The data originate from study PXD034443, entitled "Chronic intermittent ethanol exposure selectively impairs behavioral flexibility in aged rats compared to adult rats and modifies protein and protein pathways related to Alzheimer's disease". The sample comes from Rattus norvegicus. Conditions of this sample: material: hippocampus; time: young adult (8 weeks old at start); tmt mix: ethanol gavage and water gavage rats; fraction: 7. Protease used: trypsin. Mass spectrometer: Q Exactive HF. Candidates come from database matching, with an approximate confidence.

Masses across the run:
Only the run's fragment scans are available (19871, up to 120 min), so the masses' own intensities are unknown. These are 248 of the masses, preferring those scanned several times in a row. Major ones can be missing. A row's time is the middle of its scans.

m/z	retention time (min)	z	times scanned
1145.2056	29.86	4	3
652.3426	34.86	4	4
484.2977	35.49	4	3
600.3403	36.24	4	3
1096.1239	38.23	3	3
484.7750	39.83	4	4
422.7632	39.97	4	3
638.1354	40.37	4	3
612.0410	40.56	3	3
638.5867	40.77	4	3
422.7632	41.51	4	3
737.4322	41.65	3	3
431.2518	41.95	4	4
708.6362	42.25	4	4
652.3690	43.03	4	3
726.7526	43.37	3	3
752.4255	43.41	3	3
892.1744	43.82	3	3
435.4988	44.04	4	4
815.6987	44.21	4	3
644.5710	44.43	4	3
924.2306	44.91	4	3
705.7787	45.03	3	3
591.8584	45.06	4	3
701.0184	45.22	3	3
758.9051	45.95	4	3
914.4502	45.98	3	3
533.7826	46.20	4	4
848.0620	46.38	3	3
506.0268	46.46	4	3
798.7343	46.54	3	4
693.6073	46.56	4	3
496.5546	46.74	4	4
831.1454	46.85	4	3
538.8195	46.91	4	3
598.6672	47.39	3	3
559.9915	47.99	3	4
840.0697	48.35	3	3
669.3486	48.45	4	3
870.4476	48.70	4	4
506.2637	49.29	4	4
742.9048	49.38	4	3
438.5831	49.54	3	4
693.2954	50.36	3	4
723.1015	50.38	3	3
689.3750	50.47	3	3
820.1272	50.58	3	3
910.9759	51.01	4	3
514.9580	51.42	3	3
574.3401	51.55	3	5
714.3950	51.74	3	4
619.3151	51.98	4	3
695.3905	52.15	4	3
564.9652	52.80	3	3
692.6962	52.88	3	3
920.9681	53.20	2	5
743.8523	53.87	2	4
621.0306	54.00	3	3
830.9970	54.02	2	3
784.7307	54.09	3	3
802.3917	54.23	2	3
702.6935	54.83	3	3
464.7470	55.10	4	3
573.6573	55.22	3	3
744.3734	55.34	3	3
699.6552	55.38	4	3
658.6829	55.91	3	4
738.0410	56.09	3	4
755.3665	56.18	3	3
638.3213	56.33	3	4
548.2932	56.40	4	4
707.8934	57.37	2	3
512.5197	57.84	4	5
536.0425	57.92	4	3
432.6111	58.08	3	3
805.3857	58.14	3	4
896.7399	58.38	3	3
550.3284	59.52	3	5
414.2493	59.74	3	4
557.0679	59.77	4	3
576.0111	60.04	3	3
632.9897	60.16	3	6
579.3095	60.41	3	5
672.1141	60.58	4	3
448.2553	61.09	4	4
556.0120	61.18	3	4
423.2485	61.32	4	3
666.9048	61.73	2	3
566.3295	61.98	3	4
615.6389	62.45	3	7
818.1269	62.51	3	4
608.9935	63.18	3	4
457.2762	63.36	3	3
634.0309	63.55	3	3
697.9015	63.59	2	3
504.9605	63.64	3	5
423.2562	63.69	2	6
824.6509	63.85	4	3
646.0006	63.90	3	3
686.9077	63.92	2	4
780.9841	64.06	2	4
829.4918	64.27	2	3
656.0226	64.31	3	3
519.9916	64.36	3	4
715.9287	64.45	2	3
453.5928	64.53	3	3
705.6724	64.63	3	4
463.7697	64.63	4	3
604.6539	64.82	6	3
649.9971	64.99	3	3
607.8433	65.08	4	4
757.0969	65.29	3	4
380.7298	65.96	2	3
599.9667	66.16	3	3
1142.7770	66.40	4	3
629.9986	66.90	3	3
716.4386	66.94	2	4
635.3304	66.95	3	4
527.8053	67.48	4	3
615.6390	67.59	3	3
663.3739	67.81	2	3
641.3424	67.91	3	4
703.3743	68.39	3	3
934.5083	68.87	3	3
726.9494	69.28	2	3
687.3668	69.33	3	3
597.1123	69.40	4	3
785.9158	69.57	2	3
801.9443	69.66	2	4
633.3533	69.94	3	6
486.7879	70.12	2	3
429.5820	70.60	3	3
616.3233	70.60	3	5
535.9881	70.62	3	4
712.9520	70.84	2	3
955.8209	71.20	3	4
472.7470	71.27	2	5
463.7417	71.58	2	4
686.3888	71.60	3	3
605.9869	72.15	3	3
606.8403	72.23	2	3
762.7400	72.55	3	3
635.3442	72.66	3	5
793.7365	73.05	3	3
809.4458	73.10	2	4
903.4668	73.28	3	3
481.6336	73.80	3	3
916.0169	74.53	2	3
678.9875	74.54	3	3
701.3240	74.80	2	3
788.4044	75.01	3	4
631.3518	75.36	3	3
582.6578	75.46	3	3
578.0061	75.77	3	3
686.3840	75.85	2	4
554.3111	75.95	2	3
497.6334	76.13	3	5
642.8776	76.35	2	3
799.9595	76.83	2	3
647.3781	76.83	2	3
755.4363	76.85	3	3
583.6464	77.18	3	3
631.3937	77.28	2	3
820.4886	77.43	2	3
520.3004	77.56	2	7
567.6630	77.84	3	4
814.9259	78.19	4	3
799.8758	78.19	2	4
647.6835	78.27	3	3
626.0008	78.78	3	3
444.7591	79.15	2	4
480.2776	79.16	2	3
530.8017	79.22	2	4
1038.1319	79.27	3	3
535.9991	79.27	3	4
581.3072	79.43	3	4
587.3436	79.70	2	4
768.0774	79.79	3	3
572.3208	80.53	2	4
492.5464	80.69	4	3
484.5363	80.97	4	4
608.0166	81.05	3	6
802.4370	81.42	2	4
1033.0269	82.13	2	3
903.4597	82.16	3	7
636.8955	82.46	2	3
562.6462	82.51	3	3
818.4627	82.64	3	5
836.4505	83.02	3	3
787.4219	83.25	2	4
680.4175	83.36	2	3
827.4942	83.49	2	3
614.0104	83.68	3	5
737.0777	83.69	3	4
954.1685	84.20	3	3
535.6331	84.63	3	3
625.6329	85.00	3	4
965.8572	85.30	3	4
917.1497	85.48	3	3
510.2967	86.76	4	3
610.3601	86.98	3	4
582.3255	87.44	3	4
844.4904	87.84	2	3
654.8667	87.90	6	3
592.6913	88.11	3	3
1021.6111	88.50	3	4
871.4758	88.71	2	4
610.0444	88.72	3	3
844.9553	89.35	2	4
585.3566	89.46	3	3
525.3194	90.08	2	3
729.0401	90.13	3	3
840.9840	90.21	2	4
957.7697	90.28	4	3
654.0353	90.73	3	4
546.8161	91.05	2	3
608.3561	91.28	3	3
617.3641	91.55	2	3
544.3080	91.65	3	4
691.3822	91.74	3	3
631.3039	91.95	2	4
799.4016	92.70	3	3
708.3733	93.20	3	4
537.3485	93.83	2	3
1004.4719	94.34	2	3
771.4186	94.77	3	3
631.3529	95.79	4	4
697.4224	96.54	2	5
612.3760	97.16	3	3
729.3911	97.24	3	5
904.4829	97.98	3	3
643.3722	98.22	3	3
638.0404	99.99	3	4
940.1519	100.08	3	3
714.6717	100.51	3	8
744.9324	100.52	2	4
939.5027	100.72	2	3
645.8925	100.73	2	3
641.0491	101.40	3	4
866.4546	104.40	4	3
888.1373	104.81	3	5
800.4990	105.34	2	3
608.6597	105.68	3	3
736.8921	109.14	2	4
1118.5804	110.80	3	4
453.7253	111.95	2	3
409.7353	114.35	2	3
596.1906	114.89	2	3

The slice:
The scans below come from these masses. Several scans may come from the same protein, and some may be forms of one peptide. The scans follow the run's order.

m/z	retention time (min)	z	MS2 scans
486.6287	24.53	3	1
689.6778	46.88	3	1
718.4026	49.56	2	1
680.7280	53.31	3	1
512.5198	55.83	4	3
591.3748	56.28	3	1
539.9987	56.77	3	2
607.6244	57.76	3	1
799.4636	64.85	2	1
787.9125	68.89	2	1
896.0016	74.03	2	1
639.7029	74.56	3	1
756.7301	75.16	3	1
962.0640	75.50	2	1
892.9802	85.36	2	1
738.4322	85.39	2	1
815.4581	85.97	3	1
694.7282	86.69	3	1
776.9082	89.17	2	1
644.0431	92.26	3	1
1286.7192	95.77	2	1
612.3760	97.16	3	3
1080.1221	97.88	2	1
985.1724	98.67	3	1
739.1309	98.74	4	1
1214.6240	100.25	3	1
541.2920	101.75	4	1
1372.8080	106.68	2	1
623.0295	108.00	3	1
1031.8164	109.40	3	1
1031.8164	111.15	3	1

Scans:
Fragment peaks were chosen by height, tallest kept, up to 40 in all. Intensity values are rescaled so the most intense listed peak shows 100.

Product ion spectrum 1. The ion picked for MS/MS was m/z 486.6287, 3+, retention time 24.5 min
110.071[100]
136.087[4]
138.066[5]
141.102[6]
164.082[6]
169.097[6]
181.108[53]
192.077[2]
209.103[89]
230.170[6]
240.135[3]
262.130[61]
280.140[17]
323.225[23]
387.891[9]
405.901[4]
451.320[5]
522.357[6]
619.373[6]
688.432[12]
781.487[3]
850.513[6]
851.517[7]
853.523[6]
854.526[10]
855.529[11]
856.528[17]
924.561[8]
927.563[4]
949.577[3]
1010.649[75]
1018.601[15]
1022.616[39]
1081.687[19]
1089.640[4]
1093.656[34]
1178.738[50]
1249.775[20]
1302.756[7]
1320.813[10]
Possible identities: unidentified

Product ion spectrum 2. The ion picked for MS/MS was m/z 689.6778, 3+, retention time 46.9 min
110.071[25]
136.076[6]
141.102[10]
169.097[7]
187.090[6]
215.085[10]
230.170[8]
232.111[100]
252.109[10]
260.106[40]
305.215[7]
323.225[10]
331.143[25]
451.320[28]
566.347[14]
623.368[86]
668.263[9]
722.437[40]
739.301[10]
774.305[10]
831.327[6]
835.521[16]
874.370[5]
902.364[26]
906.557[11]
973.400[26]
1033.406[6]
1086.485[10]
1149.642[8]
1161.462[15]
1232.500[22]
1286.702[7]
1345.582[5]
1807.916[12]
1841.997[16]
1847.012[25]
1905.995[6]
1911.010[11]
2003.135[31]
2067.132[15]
Possible identities:
  C[+57.0215]VAYAESHDQALVGDK[+304.2071]	0.99
Source protein: 1,4-alpha-glucan branching enzyme (Gbe1, A0A0G2JTB2)
Annotated peaks:
imm. H: 110.07
imm. Y: 136.08
a2: 232.11
b2: 260.11
cleaved tag: 305.22
b3: 331.14
y1: 451.32
y2: 566.35
y3: 623.37
y4: 722.44
y5: 835.52
y6: 906.56
b9: 1033.41
y8: 1149.64
b10: 1161.46
b11: 1232.50
y9: 1286.70
b12: 1345.58
y14: 1807.92

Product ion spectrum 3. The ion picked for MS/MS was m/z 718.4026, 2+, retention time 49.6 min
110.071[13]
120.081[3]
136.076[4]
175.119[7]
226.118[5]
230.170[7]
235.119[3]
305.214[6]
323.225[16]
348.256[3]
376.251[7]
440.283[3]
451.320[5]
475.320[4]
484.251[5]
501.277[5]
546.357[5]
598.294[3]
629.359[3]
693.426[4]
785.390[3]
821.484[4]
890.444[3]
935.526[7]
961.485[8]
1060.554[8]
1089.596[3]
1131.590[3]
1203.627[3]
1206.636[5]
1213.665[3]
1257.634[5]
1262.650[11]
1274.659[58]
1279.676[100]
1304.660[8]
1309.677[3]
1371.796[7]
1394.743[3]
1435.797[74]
Possible identities:
  [+304.2071]-AVAFQNPQTR	0.99
Source protein: Cytochrome b-c1 complex subunit 2, mitochondrial (Uqcrc2, P32551)
Annotated peaks:
imm. F: 120.08
y1: 175.12
cleaved tag: 305.21
a1: 348.26
b1: 376.25
b2: 475.32
y4-17: 484.25
y4: 501.28
b3: 546.36
y5-17: 598.29
b4: 693.43
b5: 821.48
y7: 890.44
b6: 935.53
y8: 961.49
y9: 1060.55
prec: 1435.80

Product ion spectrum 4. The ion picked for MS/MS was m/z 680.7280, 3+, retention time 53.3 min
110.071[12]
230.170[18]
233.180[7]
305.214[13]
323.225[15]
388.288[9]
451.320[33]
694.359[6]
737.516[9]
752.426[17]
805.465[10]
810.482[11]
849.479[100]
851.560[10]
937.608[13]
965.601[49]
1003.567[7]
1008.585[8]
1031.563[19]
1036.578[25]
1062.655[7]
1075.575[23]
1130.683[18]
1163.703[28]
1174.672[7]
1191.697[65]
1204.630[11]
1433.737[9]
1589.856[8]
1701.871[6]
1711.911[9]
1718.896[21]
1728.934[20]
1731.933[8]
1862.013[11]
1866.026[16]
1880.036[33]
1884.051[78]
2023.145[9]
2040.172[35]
Possible identities:
  [+304.2071]-K[+304.2071]NNPEPWN[+0.9840]K[+304.2071]	0.95
Source protein: Cytochrome c oxidase subunit NDUFA4 (Ndufa4, A6IDY9)
Annotated peaks:
cleaved tag: 305.21
y1: 451.32
b1: 737.52
y3: 752.43
y4: 849.48
b2: 851.56
a3: 937.61
b3: 965.60
b4: 1062.66
y6: 1075.58
a5: 1163.70
b5-17: 1174.67
b5: 1191.70
b8: 1589.86
prec: 2040.17

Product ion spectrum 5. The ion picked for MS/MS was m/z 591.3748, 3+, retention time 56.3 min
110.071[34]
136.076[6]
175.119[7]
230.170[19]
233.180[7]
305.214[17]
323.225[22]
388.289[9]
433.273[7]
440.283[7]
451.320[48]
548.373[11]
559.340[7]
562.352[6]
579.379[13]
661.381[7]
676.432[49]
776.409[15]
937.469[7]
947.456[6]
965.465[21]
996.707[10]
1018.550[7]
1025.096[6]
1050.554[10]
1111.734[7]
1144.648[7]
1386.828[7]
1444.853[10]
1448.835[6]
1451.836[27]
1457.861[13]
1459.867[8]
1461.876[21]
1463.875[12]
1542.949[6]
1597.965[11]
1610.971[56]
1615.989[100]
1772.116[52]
Possible identities:
  [+304.2071]-QIDDLK[+304.2071]K[+304.2071]	0.90
Source protein: Ataxin 2 (Atxn2, A0A8I5ZRB2)
Annotated peaks:
cleaved tag: 305.21
b1: 433.27
y1: 451.32
b3: 661.38
b4: 776.41
y3: 996.71
y4: 1111.73
prec: 1772.12

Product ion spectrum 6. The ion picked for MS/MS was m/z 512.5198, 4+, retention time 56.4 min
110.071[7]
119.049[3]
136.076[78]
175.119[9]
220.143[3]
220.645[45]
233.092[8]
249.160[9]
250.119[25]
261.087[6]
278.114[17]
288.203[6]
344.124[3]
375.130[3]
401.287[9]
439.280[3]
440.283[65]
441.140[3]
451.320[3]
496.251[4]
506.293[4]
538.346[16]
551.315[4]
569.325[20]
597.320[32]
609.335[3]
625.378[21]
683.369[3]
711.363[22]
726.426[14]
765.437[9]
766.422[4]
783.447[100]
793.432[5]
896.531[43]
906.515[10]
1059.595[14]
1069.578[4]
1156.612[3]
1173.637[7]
Possible identities:
  [+304.2071]-YENYNYLGTSHLLR	0.99
Source protein: Cytochrome b-c1 complex subunit 2, mitochondrial (Uqcrc2, P32551)
Annotated peaks:
imm. H: 110.07
imm. Y: 136.08
y1: 175.12
int NY-28: 250.12
int NY: 278.11
y2: 288.20
y3: 401.29
a1: 440.28
y4: 538.35
a2: 569.33
b2: 597.32
y5: 625.38
a3: 683.37
b3: 711.36
y6: 726.43
y7-18: 765.44
y7-17: 766.42
y7: 783.45
y8: 896.53
y9: 1059.60
y10-17: 1156.61
y10: 1173.64

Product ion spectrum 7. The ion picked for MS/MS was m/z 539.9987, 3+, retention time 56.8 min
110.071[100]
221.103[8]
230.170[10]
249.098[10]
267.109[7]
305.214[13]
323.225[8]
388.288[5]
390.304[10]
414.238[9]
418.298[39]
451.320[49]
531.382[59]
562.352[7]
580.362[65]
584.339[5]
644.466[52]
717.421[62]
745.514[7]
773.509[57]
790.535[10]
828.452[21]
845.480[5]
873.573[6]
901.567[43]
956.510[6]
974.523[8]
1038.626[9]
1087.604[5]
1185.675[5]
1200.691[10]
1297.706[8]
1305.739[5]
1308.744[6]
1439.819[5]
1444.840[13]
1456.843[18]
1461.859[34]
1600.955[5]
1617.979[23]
Possible identities:
  [+304.2071]-ILLEQHEK[+304.2071]	0.99
Source protein: Coiled-coil and C2 domain-containing protein 1B (Cc2d1b, Q5FVK6)
Annotated peaks:
imm. H: 110.07
int HE-18: 249.10
int HE: 267.11
cleaved tag: 305.21
a1: 390.30
y4-18^2+: 414.24
b1: 418.30
y1: 451.32
b2: 531.38
y2-18: 562.35
y2: 580.36
b7^2+: 584.34
b3: 644.47
y3: 717.42
a4: 745.51
b4: 773.51
y4-17: 828.45
y4: 845.48
a5: 873.57
b5: 901.57
y5-18: 956.51
y5: 974.52
b6: 1038.63
y6: 1087.60
y7: 1200.69
prec: 1617.98

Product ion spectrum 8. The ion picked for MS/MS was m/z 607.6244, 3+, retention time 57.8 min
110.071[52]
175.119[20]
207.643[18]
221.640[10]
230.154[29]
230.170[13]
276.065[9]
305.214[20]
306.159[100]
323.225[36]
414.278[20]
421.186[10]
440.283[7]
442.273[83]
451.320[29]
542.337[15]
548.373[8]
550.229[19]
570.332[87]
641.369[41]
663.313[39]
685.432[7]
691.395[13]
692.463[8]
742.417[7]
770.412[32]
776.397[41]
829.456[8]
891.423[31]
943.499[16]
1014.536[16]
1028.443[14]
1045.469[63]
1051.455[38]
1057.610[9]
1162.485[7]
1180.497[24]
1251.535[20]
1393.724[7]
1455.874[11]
Possible identities:
  [+304.2071]-HQAEC[+57.0215]DLLEDMR	0.99
Source protein: F-BAR and double SH3 domains protein 2 (Fchsd2, A0A0G2K219)
Annotated peaks:
imm. H: 110.07
y1: 175.12
b1^2+: 221.64
int C[+57.0215]D: 276.07
cleaved tag: 305.21
y2: 306.16
a1: 414.28
y3: 421.19
b1: 442.27
a2: 542.34
y4: 550.23
b2: 570.33
b3: 641.37
y5: 663.31
a4: 742.42
b4: 770.41
y6: 776.40
y7: 891.42
b6-17: 1028.44
b6: 1045.47
y8: 1051.46
y9-18: 1162.49
y9: 1180.50
y10: 1251.54

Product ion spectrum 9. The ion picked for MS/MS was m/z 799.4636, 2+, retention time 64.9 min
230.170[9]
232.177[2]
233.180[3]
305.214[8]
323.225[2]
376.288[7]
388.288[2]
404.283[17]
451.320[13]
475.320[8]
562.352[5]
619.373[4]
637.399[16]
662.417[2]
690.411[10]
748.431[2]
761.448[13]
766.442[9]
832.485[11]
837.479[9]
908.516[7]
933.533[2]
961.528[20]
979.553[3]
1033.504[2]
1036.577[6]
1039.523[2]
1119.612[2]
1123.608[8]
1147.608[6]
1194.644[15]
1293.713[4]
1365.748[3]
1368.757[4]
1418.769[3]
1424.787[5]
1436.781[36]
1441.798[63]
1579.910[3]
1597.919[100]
Possible identities:
  [+304.2071]-VASGAAAEWK[+304.2071]	0.99
Source protein: NADH-ubiquinone oxidoreductase 75 kDa subunit, mitochondrial (Ndufs1, Q66HF1)
Annotated peaks:
cleaved tag: 305.21
a1: 376.29
b1: 404.28
y1: 451.32
b2: 475.32
b3: 562.35
b4: 619.37
y2: 637.40
a5: 662.42
b5: 690.41
y3-18: 748.43
b6: 761.45
y3: 766.44
b7: 832.49
y4: 837.48
y5: 908.52
a8: 933.53
b8: 961.53
y6: 979.55
y7: 1036.58
a9: 1119.61
y8: 1123.61
b9: 1147.61
y9: 1194.64
prec: 1597.92

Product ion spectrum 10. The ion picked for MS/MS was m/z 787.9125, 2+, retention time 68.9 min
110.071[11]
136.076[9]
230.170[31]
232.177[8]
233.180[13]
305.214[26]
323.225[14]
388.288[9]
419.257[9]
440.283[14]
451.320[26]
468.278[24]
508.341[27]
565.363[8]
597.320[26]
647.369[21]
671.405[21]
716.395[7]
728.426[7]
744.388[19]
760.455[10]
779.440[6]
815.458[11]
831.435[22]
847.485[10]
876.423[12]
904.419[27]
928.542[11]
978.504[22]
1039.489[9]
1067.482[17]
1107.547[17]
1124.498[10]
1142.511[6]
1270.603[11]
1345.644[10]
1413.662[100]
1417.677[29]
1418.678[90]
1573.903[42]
Possible identities:
  [+304.2071]-YEFC[+57.0215]YGK[+304.2071]	0.99
Source protein: Endoplasmic reticulum lectin (Erlec1, A6JQD3)
Annotated peaks:
imm. Y: 136.08
cleaved tag: 305.21
a1: 440.28
y1: 451.32
b1: 468.28
y2: 508.34
b2: 597.32
y3: 671.41
a3: 716.40
b3: 744.39
y4: 831.44
a4: 876.42
b4: 904.42
y5: 978.50
a5: 1039.49
b5: 1067.48
y6: 1107.55
b6: 1124.50

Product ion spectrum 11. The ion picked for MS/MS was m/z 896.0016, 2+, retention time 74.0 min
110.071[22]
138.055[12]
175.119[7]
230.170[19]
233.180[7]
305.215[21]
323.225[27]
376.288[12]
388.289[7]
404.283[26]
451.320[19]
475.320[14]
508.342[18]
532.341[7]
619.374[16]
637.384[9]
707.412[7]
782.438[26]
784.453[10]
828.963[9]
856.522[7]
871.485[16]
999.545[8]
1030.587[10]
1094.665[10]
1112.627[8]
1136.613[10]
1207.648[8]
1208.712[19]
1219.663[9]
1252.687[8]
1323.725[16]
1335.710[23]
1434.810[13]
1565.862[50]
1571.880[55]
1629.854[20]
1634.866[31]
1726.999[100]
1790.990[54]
Possible identities:
  [+304.2071]-VAGM[+15.9949]LQSFEGK[+304.2071]	0.99
Source protein: NADH-ubiquinone oxidoreductase 75 kDa subunit, mitochondrial (Ndufs1, Q66HF1)
Annotated peaks:
cleaved tag: 305.22
a1: 376.29
b1: 404.28
y1: 451.32
b2: 475.32
y2: 508.34
b3: 532.34
y3-18: 619.37
y3: 637.38
y4: 784.45
b6-64: 856.52
y5: 871.49
y6: 999.55
y7: 1112.63
b8-18: 1136.61
b9-64: 1219.66
y9-64: 1252.69
y10-64: 1323.73
prec: 1790.99

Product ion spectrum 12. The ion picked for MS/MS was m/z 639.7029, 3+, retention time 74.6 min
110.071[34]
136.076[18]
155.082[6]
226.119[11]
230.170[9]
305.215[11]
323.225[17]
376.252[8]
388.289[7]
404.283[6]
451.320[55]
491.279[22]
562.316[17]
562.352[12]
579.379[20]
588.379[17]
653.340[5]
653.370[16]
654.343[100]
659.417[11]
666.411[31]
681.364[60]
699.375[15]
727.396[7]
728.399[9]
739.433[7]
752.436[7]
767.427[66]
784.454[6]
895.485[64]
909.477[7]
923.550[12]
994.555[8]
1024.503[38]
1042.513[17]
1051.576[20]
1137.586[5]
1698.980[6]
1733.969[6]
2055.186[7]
Possible identities:
  [+304.2071]-ADYLQVGVTSQK[+304.2071]	0.99
Source protein: Bardet-Biedl syndrome 7 protein homolog (Bbs7, Q66H90)
Annotated peaks:
imm. Y: 136.08
cleaved tag: 305.22
b1: 376.25
y1: 451.32
b2: 491.28
y2-17: 562.35
y2: 579.38
b3: 654.34
y3: 666.41
a4: 739.43
b4: 767.43
b5: 895.49
y6: 923.55
b6: 994.56
b7: 1051.58

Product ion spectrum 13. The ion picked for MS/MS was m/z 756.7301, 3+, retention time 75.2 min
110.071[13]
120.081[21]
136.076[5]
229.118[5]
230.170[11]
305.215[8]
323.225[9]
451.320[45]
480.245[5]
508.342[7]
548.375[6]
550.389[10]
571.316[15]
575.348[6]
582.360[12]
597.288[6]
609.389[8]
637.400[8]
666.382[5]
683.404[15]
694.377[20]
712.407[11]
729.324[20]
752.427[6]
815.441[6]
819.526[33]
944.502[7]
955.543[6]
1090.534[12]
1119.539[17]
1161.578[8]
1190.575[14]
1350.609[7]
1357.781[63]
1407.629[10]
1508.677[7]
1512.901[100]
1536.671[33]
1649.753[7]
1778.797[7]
Possible identities:
  [+304.2071]-EHIMQM[+15.9949]LQNADWK[+304.2071]	0.75
  [+304.2071]-EHIM[+15.9949]QMLQNADWK[+304.2071]	0.20
Source protein: Importin 5 (Ipo5, A0ABK0LAL4)
Annotated peaks for the first candidate:
imm. H: 110.07
cleaved tag: 305.22
y1: 451.32
b2: 571.32
y2: 637.40
y3: 752.43
b4: 815.44
b6: 1090.53

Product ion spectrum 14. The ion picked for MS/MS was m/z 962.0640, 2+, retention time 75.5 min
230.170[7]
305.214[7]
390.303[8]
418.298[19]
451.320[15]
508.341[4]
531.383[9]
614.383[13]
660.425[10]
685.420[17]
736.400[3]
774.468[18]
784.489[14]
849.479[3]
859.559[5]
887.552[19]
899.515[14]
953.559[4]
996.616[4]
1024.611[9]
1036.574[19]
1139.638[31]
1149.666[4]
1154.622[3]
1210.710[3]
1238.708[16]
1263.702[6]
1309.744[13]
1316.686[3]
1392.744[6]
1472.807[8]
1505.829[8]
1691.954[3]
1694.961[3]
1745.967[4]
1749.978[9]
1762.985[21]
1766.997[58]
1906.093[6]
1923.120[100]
Possible identities:
  [+304.2071]-IIENLHDVAYK[+304.2071]	0.99
Source protein: Cytochrome b-c1 complex subunit 2, mitochondrial (Uqcrc2, P32551)
Annotated peaks:
cleaved tag: 305.21
a1: 390.30
b1: 418.30
y1: 451.32
b2: 531.38
y2: 614.38
b3: 660.43
y3: 685.42
b4: 774.47
y4: 784.49
a5: 859.56
b5: 887.55
y5: 899.52
prec-17^2+: 953.56
a6: 996.62
b6: 1024.61
y6: 1036.57
b7: 1139.64
y7: 1149.67
a8: 1210.71
b8: 1238.71
y8: 1263.70
b9: 1309.74
y9: 1392.74
b10: 1472.81
y10: 1505.83
prec: 1923.12

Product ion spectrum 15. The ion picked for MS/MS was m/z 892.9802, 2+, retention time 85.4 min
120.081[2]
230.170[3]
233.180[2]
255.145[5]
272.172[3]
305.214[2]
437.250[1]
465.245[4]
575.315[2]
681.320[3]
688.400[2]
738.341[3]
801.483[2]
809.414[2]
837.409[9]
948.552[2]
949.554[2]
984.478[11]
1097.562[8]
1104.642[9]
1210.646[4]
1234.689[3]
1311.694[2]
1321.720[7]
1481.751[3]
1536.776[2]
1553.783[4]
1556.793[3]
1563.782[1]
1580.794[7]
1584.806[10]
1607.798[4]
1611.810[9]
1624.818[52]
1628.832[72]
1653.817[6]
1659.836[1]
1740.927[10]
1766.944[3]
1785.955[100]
Possible identities:
  [+304.2071]-C[+57.0215]SEGVFLLTTTPR	0.99
Source protein: Splicing factor proline and glutamine rich (Sfpq, A0ABZ3NND6)
Annotated peaks:
imm. F: 120.08
y2-17: 255.15
y2: 272.17
cleaved tag: 305.21
a1: 437.25
b1: 465.25
y5: 575.32
b3: 681.32
y6: 688.40
b4: 738.34
y7: 801.48
a5: 809.41
b5: 837.41
y8: 948.55
y8 iso1: 949.55
b6: 984.48
b7: 1097.56
y10: 1104.64
b8: 1210.65
b9: 1311.69

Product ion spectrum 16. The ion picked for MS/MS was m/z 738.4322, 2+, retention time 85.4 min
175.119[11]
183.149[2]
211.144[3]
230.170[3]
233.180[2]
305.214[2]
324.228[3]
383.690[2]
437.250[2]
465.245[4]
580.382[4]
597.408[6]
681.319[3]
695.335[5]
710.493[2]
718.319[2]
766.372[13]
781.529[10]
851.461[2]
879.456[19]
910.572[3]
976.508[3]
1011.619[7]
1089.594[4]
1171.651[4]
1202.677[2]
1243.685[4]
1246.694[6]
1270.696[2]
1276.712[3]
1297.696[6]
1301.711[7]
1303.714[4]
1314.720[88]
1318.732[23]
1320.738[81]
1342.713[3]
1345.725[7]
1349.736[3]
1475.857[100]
Possible identities:
  [+304.2071]-C[+57.0215]TEALPLLVR	0.99
Source protein: Importin 5 (Ipo5, A0ABK0LAL4)
Annotated peaks:
y1: 175.12
cleaved tag: 305.21
int LPL: 324.23
a1: 437.25
b1: 465.25
y5-17: 580.38
y5: 597.41
b3: 695.34
y6: 710.49
b4: 766.37
y7: 781.53
a5: 851.46
b5: 879.46
y8: 910.57
b6: 976.51
y9: 1011.62
b7: 1089.59
b8: 1202.68
prec: 1475.86

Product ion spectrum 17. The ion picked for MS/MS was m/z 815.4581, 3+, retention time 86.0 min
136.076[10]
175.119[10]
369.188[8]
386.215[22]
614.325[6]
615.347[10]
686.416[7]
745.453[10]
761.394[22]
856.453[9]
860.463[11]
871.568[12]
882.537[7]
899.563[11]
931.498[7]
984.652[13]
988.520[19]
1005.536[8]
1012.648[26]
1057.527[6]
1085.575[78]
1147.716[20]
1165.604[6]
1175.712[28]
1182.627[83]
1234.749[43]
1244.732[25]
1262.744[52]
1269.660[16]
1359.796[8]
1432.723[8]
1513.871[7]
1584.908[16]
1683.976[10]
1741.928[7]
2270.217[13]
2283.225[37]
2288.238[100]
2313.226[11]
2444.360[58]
Possible identities:
  [+304.2071]-LREPVLYSPPGAVFVEPNR	0.99
Source protein: SLIT and NTRK-like family, member 5 (Slitrk5, M0R9U3)
Annotated peaks:
imm. Y: 136.08
y1: 175.12
y3-17: 369.19
y3: 386.22
y5: 614.33
b3-17: 686.42
y6: 761.39
y7: 860.46
a5: 871.57
b5-17: 882.54
b5: 899.56
y8: 931.50
a6: 984.65
y9: 988.52
b6: 1012.65
y10: 1085.58
a7: 1147.72
y11-17: 1165.60
b7: 1175.71
y11: 1182.63
a8: 1234.75
b8-18: 1244.73
b8: 1262.74
y12: 1269.66
b9: 1359.80
y13: 1432.72
b11: 1513.87
b12: 1584.91
b13: 1683.98
y16: 1741.93
prec: 2444.36

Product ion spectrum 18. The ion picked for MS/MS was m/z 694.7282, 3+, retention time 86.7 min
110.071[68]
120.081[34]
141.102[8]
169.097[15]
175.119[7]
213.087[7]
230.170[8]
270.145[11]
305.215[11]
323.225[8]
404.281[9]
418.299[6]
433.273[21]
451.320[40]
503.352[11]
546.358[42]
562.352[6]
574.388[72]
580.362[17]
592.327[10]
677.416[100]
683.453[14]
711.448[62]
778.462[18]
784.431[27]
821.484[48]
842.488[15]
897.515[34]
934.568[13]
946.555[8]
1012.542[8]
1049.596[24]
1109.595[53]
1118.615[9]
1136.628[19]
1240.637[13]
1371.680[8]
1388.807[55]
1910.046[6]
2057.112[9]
Possible identities:
  [+304.2071]-QLFQLDSPATPEK[+304.2071]	0.99
Source protein: Xanthine dehydrogenase/oxidase (Xdh, P22985)
Annotated peaks:
imm. F: 120.08
int PA-28: 141.10
int PA: 169.10
int PAT: 270.15
cleaved tag: 305.22
b1: 433.27
y1: 451.32
b2: 546.36
y2-18: 562.35
y2: 580.36
y3: 677.42
y4: 778.46
b4: 821.48
b5: 934.57
y6: 946.56
b6: 1049.60
b7-18: 1118.62
b7: 1136.63

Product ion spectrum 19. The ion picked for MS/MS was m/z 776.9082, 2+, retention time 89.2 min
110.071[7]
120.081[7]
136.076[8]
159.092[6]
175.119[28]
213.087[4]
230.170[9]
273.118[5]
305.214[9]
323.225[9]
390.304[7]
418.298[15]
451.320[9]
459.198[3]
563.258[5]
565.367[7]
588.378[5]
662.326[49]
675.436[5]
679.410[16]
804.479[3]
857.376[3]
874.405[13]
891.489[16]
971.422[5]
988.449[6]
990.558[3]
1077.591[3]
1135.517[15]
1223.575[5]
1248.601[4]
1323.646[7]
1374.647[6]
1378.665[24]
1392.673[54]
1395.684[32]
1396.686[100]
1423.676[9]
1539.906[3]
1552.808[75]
Possible identities:
  [+304.2071]-LFNPDVSWDR	0.99
Source protein: Cytochrome c oxidase subunit NDUFA4 (Ndufa4, A6IDY9)
Annotated peaks:
imm. F: 120.08
imm. W: 159.09
y1: 175.12
y2-17: 273.12
cleaved tag: 305.21
a1: 390.30
b1: 418.30
y3-17: 459.20
y4: 563.26
b2: 565.37
y5: 662.33
b3: 679.41
y7-17: 857.38
y7: 874.41
b5: 891.49
y8-17: 971.42
y8: 988.45
b6: 990.56
b7: 1077.59
y9: 1135.52
prec: 1552.81

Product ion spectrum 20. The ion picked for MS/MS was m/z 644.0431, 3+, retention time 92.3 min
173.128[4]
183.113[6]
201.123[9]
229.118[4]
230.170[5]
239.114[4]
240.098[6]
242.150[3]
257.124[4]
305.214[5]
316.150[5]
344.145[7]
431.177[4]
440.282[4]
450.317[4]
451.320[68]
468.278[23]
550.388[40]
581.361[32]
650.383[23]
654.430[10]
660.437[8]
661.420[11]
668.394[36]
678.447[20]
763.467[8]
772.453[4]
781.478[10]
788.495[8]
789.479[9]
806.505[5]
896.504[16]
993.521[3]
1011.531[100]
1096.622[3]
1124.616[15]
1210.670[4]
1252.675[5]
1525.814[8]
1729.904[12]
Possible identities:
  [+304.2071]-YISLDDLQQVK[+304.2071]	0.99
Source protein: Glycerophosphocholine cholinephosphodiesterase ENPP6 (Enpp6, B0BND0)
Annotated peaks:
int IS-28: 173.13
int IS-18: 183.11
int IS: 201.12
int LD: 229.12
int LQ: 242.15
int QQ: 257.12
cleaved tag: 305.21
int SLD: 316.15
int LDD: 344.15
int SLDD: 431.18
a1: 440.28
y1: 451.32
b1: 468.28
y2: 550.39
b2: 581.36
b3-18: 650.38
y3-18: 660.44
y3-17: 661.42
b3: 668.39
y3: 678.45
b4-18: 763.47
b4: 781.48
y4-18: 788.50
y4-17: 789.48
y4: 806.51
b5: 896.50
b6-18: 993.52
b6: 1011.53
a7: 1096.62
b7: 1124.62
b8: 1252.68

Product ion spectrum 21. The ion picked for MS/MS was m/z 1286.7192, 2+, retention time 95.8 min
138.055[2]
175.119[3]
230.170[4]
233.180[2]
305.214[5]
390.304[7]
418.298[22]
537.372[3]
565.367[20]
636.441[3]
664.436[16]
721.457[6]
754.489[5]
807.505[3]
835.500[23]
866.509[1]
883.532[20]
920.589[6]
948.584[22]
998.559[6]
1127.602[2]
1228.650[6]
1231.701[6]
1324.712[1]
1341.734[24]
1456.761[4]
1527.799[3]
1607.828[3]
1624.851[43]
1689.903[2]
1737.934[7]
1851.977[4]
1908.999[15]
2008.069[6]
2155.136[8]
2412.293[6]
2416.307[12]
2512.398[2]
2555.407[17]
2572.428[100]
Possible identities:
  [+304.2071]-LFVGNLPADITEDEFK[+304.2071]R	0.99
Source protein: Splicing factor proline and glutamine rich (Sfpq, A0ABZ3NND6)
Annotated peaks:
y1: 175.12
cleaved tag: 305.21
a1: 390.30
b1: 418.30
a2: 537.37
b2: 565.37
a3: 636.44
b3: 664.44
b4: 721.46
y3: 754.49
a5: 807.51
b5: 835.50
y4-17: 866.51
y4: 883.53
a6: 920.59
b6: 948.58
y5: 998.56
y6: 1127.60
y7: 1228.65
b9: 1231.70
y8-17: 1324.71
y8: 1341.73
y9: 1456.76
y10: 1527.80
y11-17: 1607.83
y11: 1624.85
b13: 1689.90
y12: 1737.93
y13: 1851.98
y14: 1909.00
y15: 2008.07
y16: 2155.14
prec: 2572.43

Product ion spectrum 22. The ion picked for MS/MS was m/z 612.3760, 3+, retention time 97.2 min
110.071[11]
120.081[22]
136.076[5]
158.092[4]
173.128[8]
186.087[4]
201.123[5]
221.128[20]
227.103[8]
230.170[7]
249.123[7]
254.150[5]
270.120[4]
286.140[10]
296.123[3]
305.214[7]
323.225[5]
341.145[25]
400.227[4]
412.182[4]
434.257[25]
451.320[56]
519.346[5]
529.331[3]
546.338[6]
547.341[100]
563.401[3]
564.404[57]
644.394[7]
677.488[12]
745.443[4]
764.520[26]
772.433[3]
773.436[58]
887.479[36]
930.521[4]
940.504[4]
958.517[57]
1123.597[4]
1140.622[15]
Possible identities:
  [+304.2071]-ELPENALSILK[+304.2071]	0.99
Source protein: TBC1 domain containing kinase (Tbck, A0ABK0M685)
Annotated peaks:
int NA-28: 158.09
int LS-28: 173.13
int NA: 186.09
int LS: 201.12
int PE: 227.10
cleaved tag: 305.21
int PEN: 341.15
int PENA: 412.18
b1: 434.26
y1: 451.32
a2: 519.35
b2-18: 529.33
b2: 547.34
y2: 564.40
b3: 644.39
y3: 677.49
a4: 745.44
y4: 764.52
b4: 773.44
b5: 887.48
a6: 930.52
b6-18: 940.50
b6: 958.52
b8-18: 1140.62

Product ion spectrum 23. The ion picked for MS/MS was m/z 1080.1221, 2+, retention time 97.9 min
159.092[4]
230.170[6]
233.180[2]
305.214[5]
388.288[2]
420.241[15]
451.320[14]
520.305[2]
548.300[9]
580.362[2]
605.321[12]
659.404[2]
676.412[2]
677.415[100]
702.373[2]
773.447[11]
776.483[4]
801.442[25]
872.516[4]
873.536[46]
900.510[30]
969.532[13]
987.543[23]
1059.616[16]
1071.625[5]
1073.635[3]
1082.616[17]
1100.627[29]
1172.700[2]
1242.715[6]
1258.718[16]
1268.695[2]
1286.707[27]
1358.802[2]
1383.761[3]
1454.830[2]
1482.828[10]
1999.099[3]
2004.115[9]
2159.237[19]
Possible identities:
  [+304.2071]-DQGPVVSLWPVPEK[+304.2071]	0.99
Source protein: Glycerophosphocholine cholinephosphodiesterase ENPP6 (Enpp6, B0BND0)
Annotated peaks:
imm. W: 159.09
cleaved tag: 305.21
b1: 420.24
y1: 451.32
a2: 520.31
b2: 548.30
y2: 580.36
b3: 605.32
y3-18: 659.40
y3: 677.42
b4: 702.37
a5: 773.45
y4: 776.48
b5: 801.44
a6: 872.52
y5: 873.54
b6: 900.51
b7-18: 969.53
b7: 987.54
y6: 1059.62
b8-18: 1082.62
b8: 1100.63
y7: 1172.70
y8-17: 1242.72
a9: 1258.72
b9-18: 1268.70
b9: 1286.71
y9: 1358.80
b10: 1383.76
a11: 1454.83
b11: 1482.83
prec: 2159.24

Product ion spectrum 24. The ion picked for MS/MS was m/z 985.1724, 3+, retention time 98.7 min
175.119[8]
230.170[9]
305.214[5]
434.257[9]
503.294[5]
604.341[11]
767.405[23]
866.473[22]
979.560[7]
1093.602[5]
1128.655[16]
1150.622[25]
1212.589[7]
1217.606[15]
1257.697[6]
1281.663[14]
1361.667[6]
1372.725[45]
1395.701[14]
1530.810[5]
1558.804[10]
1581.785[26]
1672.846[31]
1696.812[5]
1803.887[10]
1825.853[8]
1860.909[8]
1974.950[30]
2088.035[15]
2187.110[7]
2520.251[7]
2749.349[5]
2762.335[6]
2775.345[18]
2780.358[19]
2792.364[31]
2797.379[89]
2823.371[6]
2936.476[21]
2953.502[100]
Possible identities:
  [+304.2071]-EFK[+304.2071]DEDWNMGNIVYTLTNR	0.99
Source protein: 1,4-alpha-glucan branching enzyme (Gbe1, A0A0G2JTB2)
Annotated peaks:
y1: 175.12
cleaved tag: 305.21
b1: 434.26
y4: 503.29
y5: 604.34
y6: 767.41
y7: 866.47
y8: 979.56
y9: 1093.60
b4: 1128.66
y10: 1150.62
b15-17^2+: 1217.61
b5: 1257.70
y11: 1281.66
b6: 1372.73
y12: 1395.70
a7: 1530.81
b7: 1558.80
y13: 1581.79
b8: 1672.85
y14: 1696.81
b9: 1803.89
y15: 1825.85
b10: 1860.91
b11: 1974.95
b12: 2088.04
b13: 2187.11
y18: 2520.25
prec: 2953.50

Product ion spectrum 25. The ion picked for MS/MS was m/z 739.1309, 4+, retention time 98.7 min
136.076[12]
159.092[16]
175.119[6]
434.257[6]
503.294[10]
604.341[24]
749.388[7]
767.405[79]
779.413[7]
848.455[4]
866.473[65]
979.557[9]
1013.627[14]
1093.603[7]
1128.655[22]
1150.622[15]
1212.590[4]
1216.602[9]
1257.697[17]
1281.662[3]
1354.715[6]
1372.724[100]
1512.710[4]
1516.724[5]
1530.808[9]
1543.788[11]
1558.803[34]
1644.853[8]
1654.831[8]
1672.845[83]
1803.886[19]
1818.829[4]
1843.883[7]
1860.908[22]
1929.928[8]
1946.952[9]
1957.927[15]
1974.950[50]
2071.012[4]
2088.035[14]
Same neutral mass as scan 24, at another charge and at about the same time. Shared peaks include scan 24's y4, y5, y6, y7, y8, y9, y10 and y11.
Possible identities:
  [+304.2071]-EFK[+304.2071]DEDWNMGNIVYTLTNR	0.99
Source protein: 1,4-alpha-glucan branching enzyme (Gbe1, A0A0G2JTB2)
Annotated peaks:
imm. Y: 136.08
imm. W: 159.09
y1: 175.12
b1: 434.26
y4: 503.29
y5: 604.34
y6-18: 749.39
y6: 767.41
y7-18: 848.46
y7: 866.47
y8: 979.56
b3: 1013.63
y9: 1093.60
b4: 1128.66
y10: 1150.62
b5: 1257.70
y11: 1281.66
b6-18: 1354.72
b6: 1372.72
a7: 1530.81
b7: 1558.80
a8: 1644.85
b8-18: 1654.83
b8: 1672.85
b9: 1803.89
b10-17: 1843.88
b10: 1860.91
a11: 1946.95
b11-17: 1957.93
b11: 1974.95
b12-17: 2071.01
b12: 2088.04

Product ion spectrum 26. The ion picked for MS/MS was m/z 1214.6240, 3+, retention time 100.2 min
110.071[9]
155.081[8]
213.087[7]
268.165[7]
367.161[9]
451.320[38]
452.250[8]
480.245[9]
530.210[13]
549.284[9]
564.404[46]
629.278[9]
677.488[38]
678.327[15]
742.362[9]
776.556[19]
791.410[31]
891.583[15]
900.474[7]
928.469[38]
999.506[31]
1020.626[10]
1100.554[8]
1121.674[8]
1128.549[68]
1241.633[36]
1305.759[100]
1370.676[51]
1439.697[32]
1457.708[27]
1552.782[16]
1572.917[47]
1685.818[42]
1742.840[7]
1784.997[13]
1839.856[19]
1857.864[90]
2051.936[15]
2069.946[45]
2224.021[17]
Possible identities:
  [+304.2071]-EDELHAELESLDGDPDPGLPSTEDVILK[+304.2071]	0.99
Source protein: ARF GTPase-activating protein GIT1 (Git1, Q9Z272)
Annotated peaks:
imm. H: 110.07
int PG: 155.08
int DP: 213.09
int PGL: 268.17
int PDPG: 367.16
y1: 451.32
int PGLPS: 452.25
int PDPGL: 480.25
int PSTED: 530.21
b2: 549.28
y2: 564.40
int PSTEDV: 629.28
y3: 677.49
b3: 678.33
y4: 776.56
b4: 791.41
y5: 891.58
a5: 900.47
b5: 928.47
b6: 999.51
y6: 1020.63
a7: 1100.55
y7: 1121.67
b7: 1128.55
b8: 1241.63
y9: 1305.76
b9: 1370.68
b10-18: 1439.70
b10: 1457.71
b11-18: 1552.78
y12: 1572.92
b12: 1685.82
b13: 1742.84
y14: 1785.00
b14-18: 1839.86
b14: 1857.86
b16-18: 2051.94
b16: 2069.95
b18: 2224.02

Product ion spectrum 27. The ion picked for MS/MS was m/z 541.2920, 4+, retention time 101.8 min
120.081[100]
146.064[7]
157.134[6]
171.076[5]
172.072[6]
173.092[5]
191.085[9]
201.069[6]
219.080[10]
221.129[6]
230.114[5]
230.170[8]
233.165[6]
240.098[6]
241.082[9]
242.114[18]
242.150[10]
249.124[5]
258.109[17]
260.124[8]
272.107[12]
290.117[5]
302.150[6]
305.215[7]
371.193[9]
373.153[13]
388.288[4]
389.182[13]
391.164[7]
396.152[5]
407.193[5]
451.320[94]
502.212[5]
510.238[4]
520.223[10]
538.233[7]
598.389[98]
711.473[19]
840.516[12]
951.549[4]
Possible identities: no confident match

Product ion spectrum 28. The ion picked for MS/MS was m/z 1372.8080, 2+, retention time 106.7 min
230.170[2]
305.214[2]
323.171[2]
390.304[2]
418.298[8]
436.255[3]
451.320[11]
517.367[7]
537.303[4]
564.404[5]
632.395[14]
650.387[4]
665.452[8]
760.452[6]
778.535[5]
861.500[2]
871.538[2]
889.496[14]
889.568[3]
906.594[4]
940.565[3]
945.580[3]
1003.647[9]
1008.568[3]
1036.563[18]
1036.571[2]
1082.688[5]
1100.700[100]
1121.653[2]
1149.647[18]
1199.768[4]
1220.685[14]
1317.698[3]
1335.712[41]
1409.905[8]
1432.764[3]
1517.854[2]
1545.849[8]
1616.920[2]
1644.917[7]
Possible identities:
  [+304.2071]-LVDQEFLADPLVPPQLTIK[+304.2071]	0.99
Source protein: NADH-ubiquinone oxidoreductase 75 kDa subunit, mitochondrial (Ndufs1, Q66HF1)
Annotated peaks:
cleaved tag: 305.21
int PPQ: 323.17
a1: 390.30
b1: 418.30
int PPQL: 436.26
y1: 451.32
b2: 517.37
int PPQLT: 537.30
y2: 564.40
b3: 632.40
int PPQLTI: 650.39
y3: 665.45
b4: 760.45
y4: 778.54
a5: 861.50
b5: 889.50
y5-17: 889.57
y5: 906.59
y6: 1003.65
a6: 1008.57
b6: 1036.56
y7-18: 1082.69
y7: 1100.70
a7: 1121.65
b7: 1149.65
y8: 1199.77
b8: 1220.69
b9-18: 1317.70
b9: 1335.71
y10: 1409.91
b10: 1432.76
a11: 1517.85
b11: 1545.85
a12: 1616.92
b12: 1644.92

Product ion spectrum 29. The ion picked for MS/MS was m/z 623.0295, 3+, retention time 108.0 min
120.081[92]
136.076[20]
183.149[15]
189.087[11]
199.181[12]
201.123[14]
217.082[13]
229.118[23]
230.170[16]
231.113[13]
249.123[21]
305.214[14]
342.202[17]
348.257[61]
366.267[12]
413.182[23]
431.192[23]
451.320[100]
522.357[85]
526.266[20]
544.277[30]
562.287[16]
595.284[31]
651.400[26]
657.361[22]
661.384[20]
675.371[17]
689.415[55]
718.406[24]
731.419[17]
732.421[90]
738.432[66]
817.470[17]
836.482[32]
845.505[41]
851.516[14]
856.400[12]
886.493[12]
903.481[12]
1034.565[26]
Possible identities:
  EFATLIIDILSEAK[+304.2071]	0.99
Source protein: ARF GTPase-activating protein GIT1 (Git1, Q9Z272)
Annotated peaks:
imm. F: 120.08
int SE-28: 189.09
int LS: 201.12
int SE: 217.08
int ID: 229.12
a2: 249.12
cleaved tag: 305.21
int IID: 342.20
b4-18: 431.19
y1: 451.32
y2: 522.36
b5-18: 544.28
b5: 562.29
y3: 651.40
b6-18: 657.36
b6: 675.37
y4: 738.43
y5: 851.52
b8: 903.48

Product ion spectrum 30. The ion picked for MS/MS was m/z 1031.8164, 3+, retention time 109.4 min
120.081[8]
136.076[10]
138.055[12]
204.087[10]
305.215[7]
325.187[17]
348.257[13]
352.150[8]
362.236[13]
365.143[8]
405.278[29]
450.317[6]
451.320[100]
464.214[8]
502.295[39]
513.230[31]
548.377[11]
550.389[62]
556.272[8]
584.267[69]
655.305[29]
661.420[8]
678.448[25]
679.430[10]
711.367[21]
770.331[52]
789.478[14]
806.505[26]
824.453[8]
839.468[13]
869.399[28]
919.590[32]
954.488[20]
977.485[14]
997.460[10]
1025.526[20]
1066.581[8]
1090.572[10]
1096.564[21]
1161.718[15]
Possible identities:
  YSNVVFLEVDVDDC[+57.0215]QDVAADC[+57.0215]EVK[+304.2071]	0.90
Source protein: Thioredoxin (Txn, P11232)
Annotated peaks:
imm. F: 120.08
imm. Y: 136.08
cleaved tag: 305.22
b3: 365.14
y1: 451.32
b4: 464.21
y2: 550.39
y3-18: 661.42
y3: 679.43
y4: 839.47
y5: 954.49
y6: 1025.53
y7: 1096.56

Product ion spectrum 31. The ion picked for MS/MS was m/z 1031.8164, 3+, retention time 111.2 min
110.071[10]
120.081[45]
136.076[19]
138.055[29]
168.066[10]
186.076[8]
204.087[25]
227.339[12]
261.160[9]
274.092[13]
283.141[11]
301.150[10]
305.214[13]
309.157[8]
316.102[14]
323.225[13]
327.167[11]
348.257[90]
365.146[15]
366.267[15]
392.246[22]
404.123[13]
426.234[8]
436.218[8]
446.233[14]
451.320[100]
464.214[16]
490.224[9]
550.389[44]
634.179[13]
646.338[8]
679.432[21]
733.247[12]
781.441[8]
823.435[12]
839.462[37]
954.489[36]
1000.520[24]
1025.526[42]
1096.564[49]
The same precursor as scan 30, but 2 min later. The peaks in common include scan 30's b4, y1, y2, y3, y4, y5, y6 and y7.
Possible identities:
  YSNVVFLEVDVDDC[+57.0215]QDVAADC[+57.0215]EVK[+304.2071]	0.90
Source protein: Thioredoxin (Txn, P11232)
Annotated peaks:
imm. F: 120.08
imm. Y: 136.08
int FL: 261.16
int SNV-18: 283.14
int SNV: 301.15
cleaved tag: 305.21
b3: 365.15
int DC[+57.0215]Q: 404.12
a4: 436.22
y1: 451.32
b4: 464.21
y2: 550.39
y3: 679.43
b7: 823.44
y4: 839.46
y5: 954.49
y6: 1025.53
y7: 1096.56

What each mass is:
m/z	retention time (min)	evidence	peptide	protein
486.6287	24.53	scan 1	unlabelled	-
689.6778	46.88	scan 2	C[+57.0215]VAYAESHDQALVGDK[+304.2071]	Gbe1
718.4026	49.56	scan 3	[+304.2071]-AVAFQNPQTR	Uqcrc2
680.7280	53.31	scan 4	[+304.2071]-K[+304.2071]NNPEPWN[+0.9840]K[+304.2071]	Ndufa4
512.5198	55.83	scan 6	[+304.2071]-YENYNYLGTSHLLR	Uqcrc2
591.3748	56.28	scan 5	[+304.2071]-QIDDLK[+304.2071]K[+304.2071]	Atxn2
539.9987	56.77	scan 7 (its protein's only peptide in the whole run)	[+304.2071]-ILLEQHEK[+304.2071]	Cc2d1b (rests on one peptide)
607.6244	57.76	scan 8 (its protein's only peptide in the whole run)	[+304.2071]-HQAEC[+57.0215]DLLEDMR	Fchsd2 (rests on one peptide)
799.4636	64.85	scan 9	[+304.2071]-VASGAAAEWK[+304.2071]	Ndufs1
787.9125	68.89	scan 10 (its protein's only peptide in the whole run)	[+304.2071]-YEFC[+57.0215]YGK[+304.2071]	Erlec1 (rests on one peptide)
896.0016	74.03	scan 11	[+304.2071]-VAGM[+15.9949]LQSFEGK[+304.2071]	Ndufs1
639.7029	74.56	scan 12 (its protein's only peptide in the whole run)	[+304.2071]-ADYLQVGVTSQK[+304.2071]	Bbs7 (rests on one peptide)
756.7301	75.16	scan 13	[+304.2071]-EHIMQM[+15.9949]LQNADWK[+304.2071] (site uncertain)	Ipo5
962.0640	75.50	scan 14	[+304.2071]-IIENLHDVAYK[+304.2071]	Uqcrc2
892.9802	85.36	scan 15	[+304.2071]-C[+57.0215]SEGVFLLTTTPR	Sfpq
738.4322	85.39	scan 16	[+304.2071]-C[+57.0215]TEALPLLVR	Ipo5
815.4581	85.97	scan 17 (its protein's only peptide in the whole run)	[+304.2071]-LREPVLYSPPGAVFVEPNR	Slitrk5 (rests on one peptide)
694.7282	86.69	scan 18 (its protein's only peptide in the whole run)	[+304.2071]-QLFQLDSPATPEK[+304.2071]	Xdh (rests on one peptide)
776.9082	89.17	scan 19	[+304.2071]-LFNPDVSWDR	Ndufa4
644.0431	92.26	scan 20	[+304.2071]-YISLDDLQQVK[+304.2071]	Enpp6
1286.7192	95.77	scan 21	[+304.2071]-LFVGNLPADITEDEFK[+304.2071]R	Sfpq
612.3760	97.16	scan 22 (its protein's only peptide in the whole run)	[+304.2071]-ELPENALSILK[+304.2071]	Tbck (rests on one peptide)
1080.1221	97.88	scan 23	[+304.2071]-DQGPVVSLWPVPEK[+304.2071]	Enpp6
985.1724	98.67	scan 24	[+304.2071]-EFK[+304.2071]DEDWNMGNIVYTLTNR	Gbe1
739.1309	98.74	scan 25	[+304.2071]-EFK[+304.2071]DEDWNMGNIVYTLTNR	Gbe1
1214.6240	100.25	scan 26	[+304.2071]-EDELHAELESLDGDPDPGLPSTEDVILK[+304.2071]	Git1
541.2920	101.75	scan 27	unlabelled	-
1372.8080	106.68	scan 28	[+304.2071]-LVDQEFLADPLVPPQLTIK[+304.2071]	Ndufs1
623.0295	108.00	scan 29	EFATLIIDILSEAK[+304.2071]	Git1
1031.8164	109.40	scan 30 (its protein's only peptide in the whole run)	YSNVVFLEVDVDDC[+57.0215]QDVAADC[+57.0215]EVK[+304.2071]	Txn (rests on one peptide)
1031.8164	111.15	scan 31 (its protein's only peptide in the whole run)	YSNVVFLEVDVDDC[+57.0215]QDVAADC[+57.0215]EVK[+304.2071]	Txn (rests on one peptide)

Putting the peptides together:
- Scans 2, 24 and 25: 2 peptides of 1,4-alpha-glucan branching enzyme (Gbe1, A0A0G2JTB2). These scans cover residues 449-467 and 473-488 of its 727 residues.
- Scans 3, 6 and 14: 3 peptides of Cytochrome b-c1 complex subunit 2, mitochondrial (Uqcrc2, P32551). These scans cover residues 70-83 and 162-182 of its 452 residues.
- Scans 4 and 19: 2 peptides of Cytochrome c oxidase subunit NDUFA4 (Ndufa4, A6IDY9). These scans cover residues 38-56 of its 82 residues.
- Scans 9, 11 and 28: 3 peptides of NADH-ubiquinone oxidoreductase 75 kDa subunit, mitochondrial (Ndufs1, Q66HF1). These scans cover residues 326-336, 502-511 and 674-692 of its 727 residues.
- Scans 13 and 16: 2 peptides of Importin 5 (Ipo5, A0ABK0LAL4). These scans cover residues 506-518 and 1089-1098 of its 1242 residues.
- Scans 15 and 21: 2 peptides of Splicing factor proline and glutamine rich (Sfpq, A0ABZ3NND6). These scans cover residues 312-328 and 444-456 of its 720 residues.
- Scans 20 and 23: 2 peptides of Glycerophosphocholine cholinephosphodiesterase ENPP6 (Enpp6, B0BND0). These scans cover residues 258-282 of its 440 residues.
- Scans 26 and 29: 2 peptides of ARF GTPase-activating protein GIT1 (Git1, Q9Z272). These scans cover residues 348-361 and 630-657 of its 770 residues.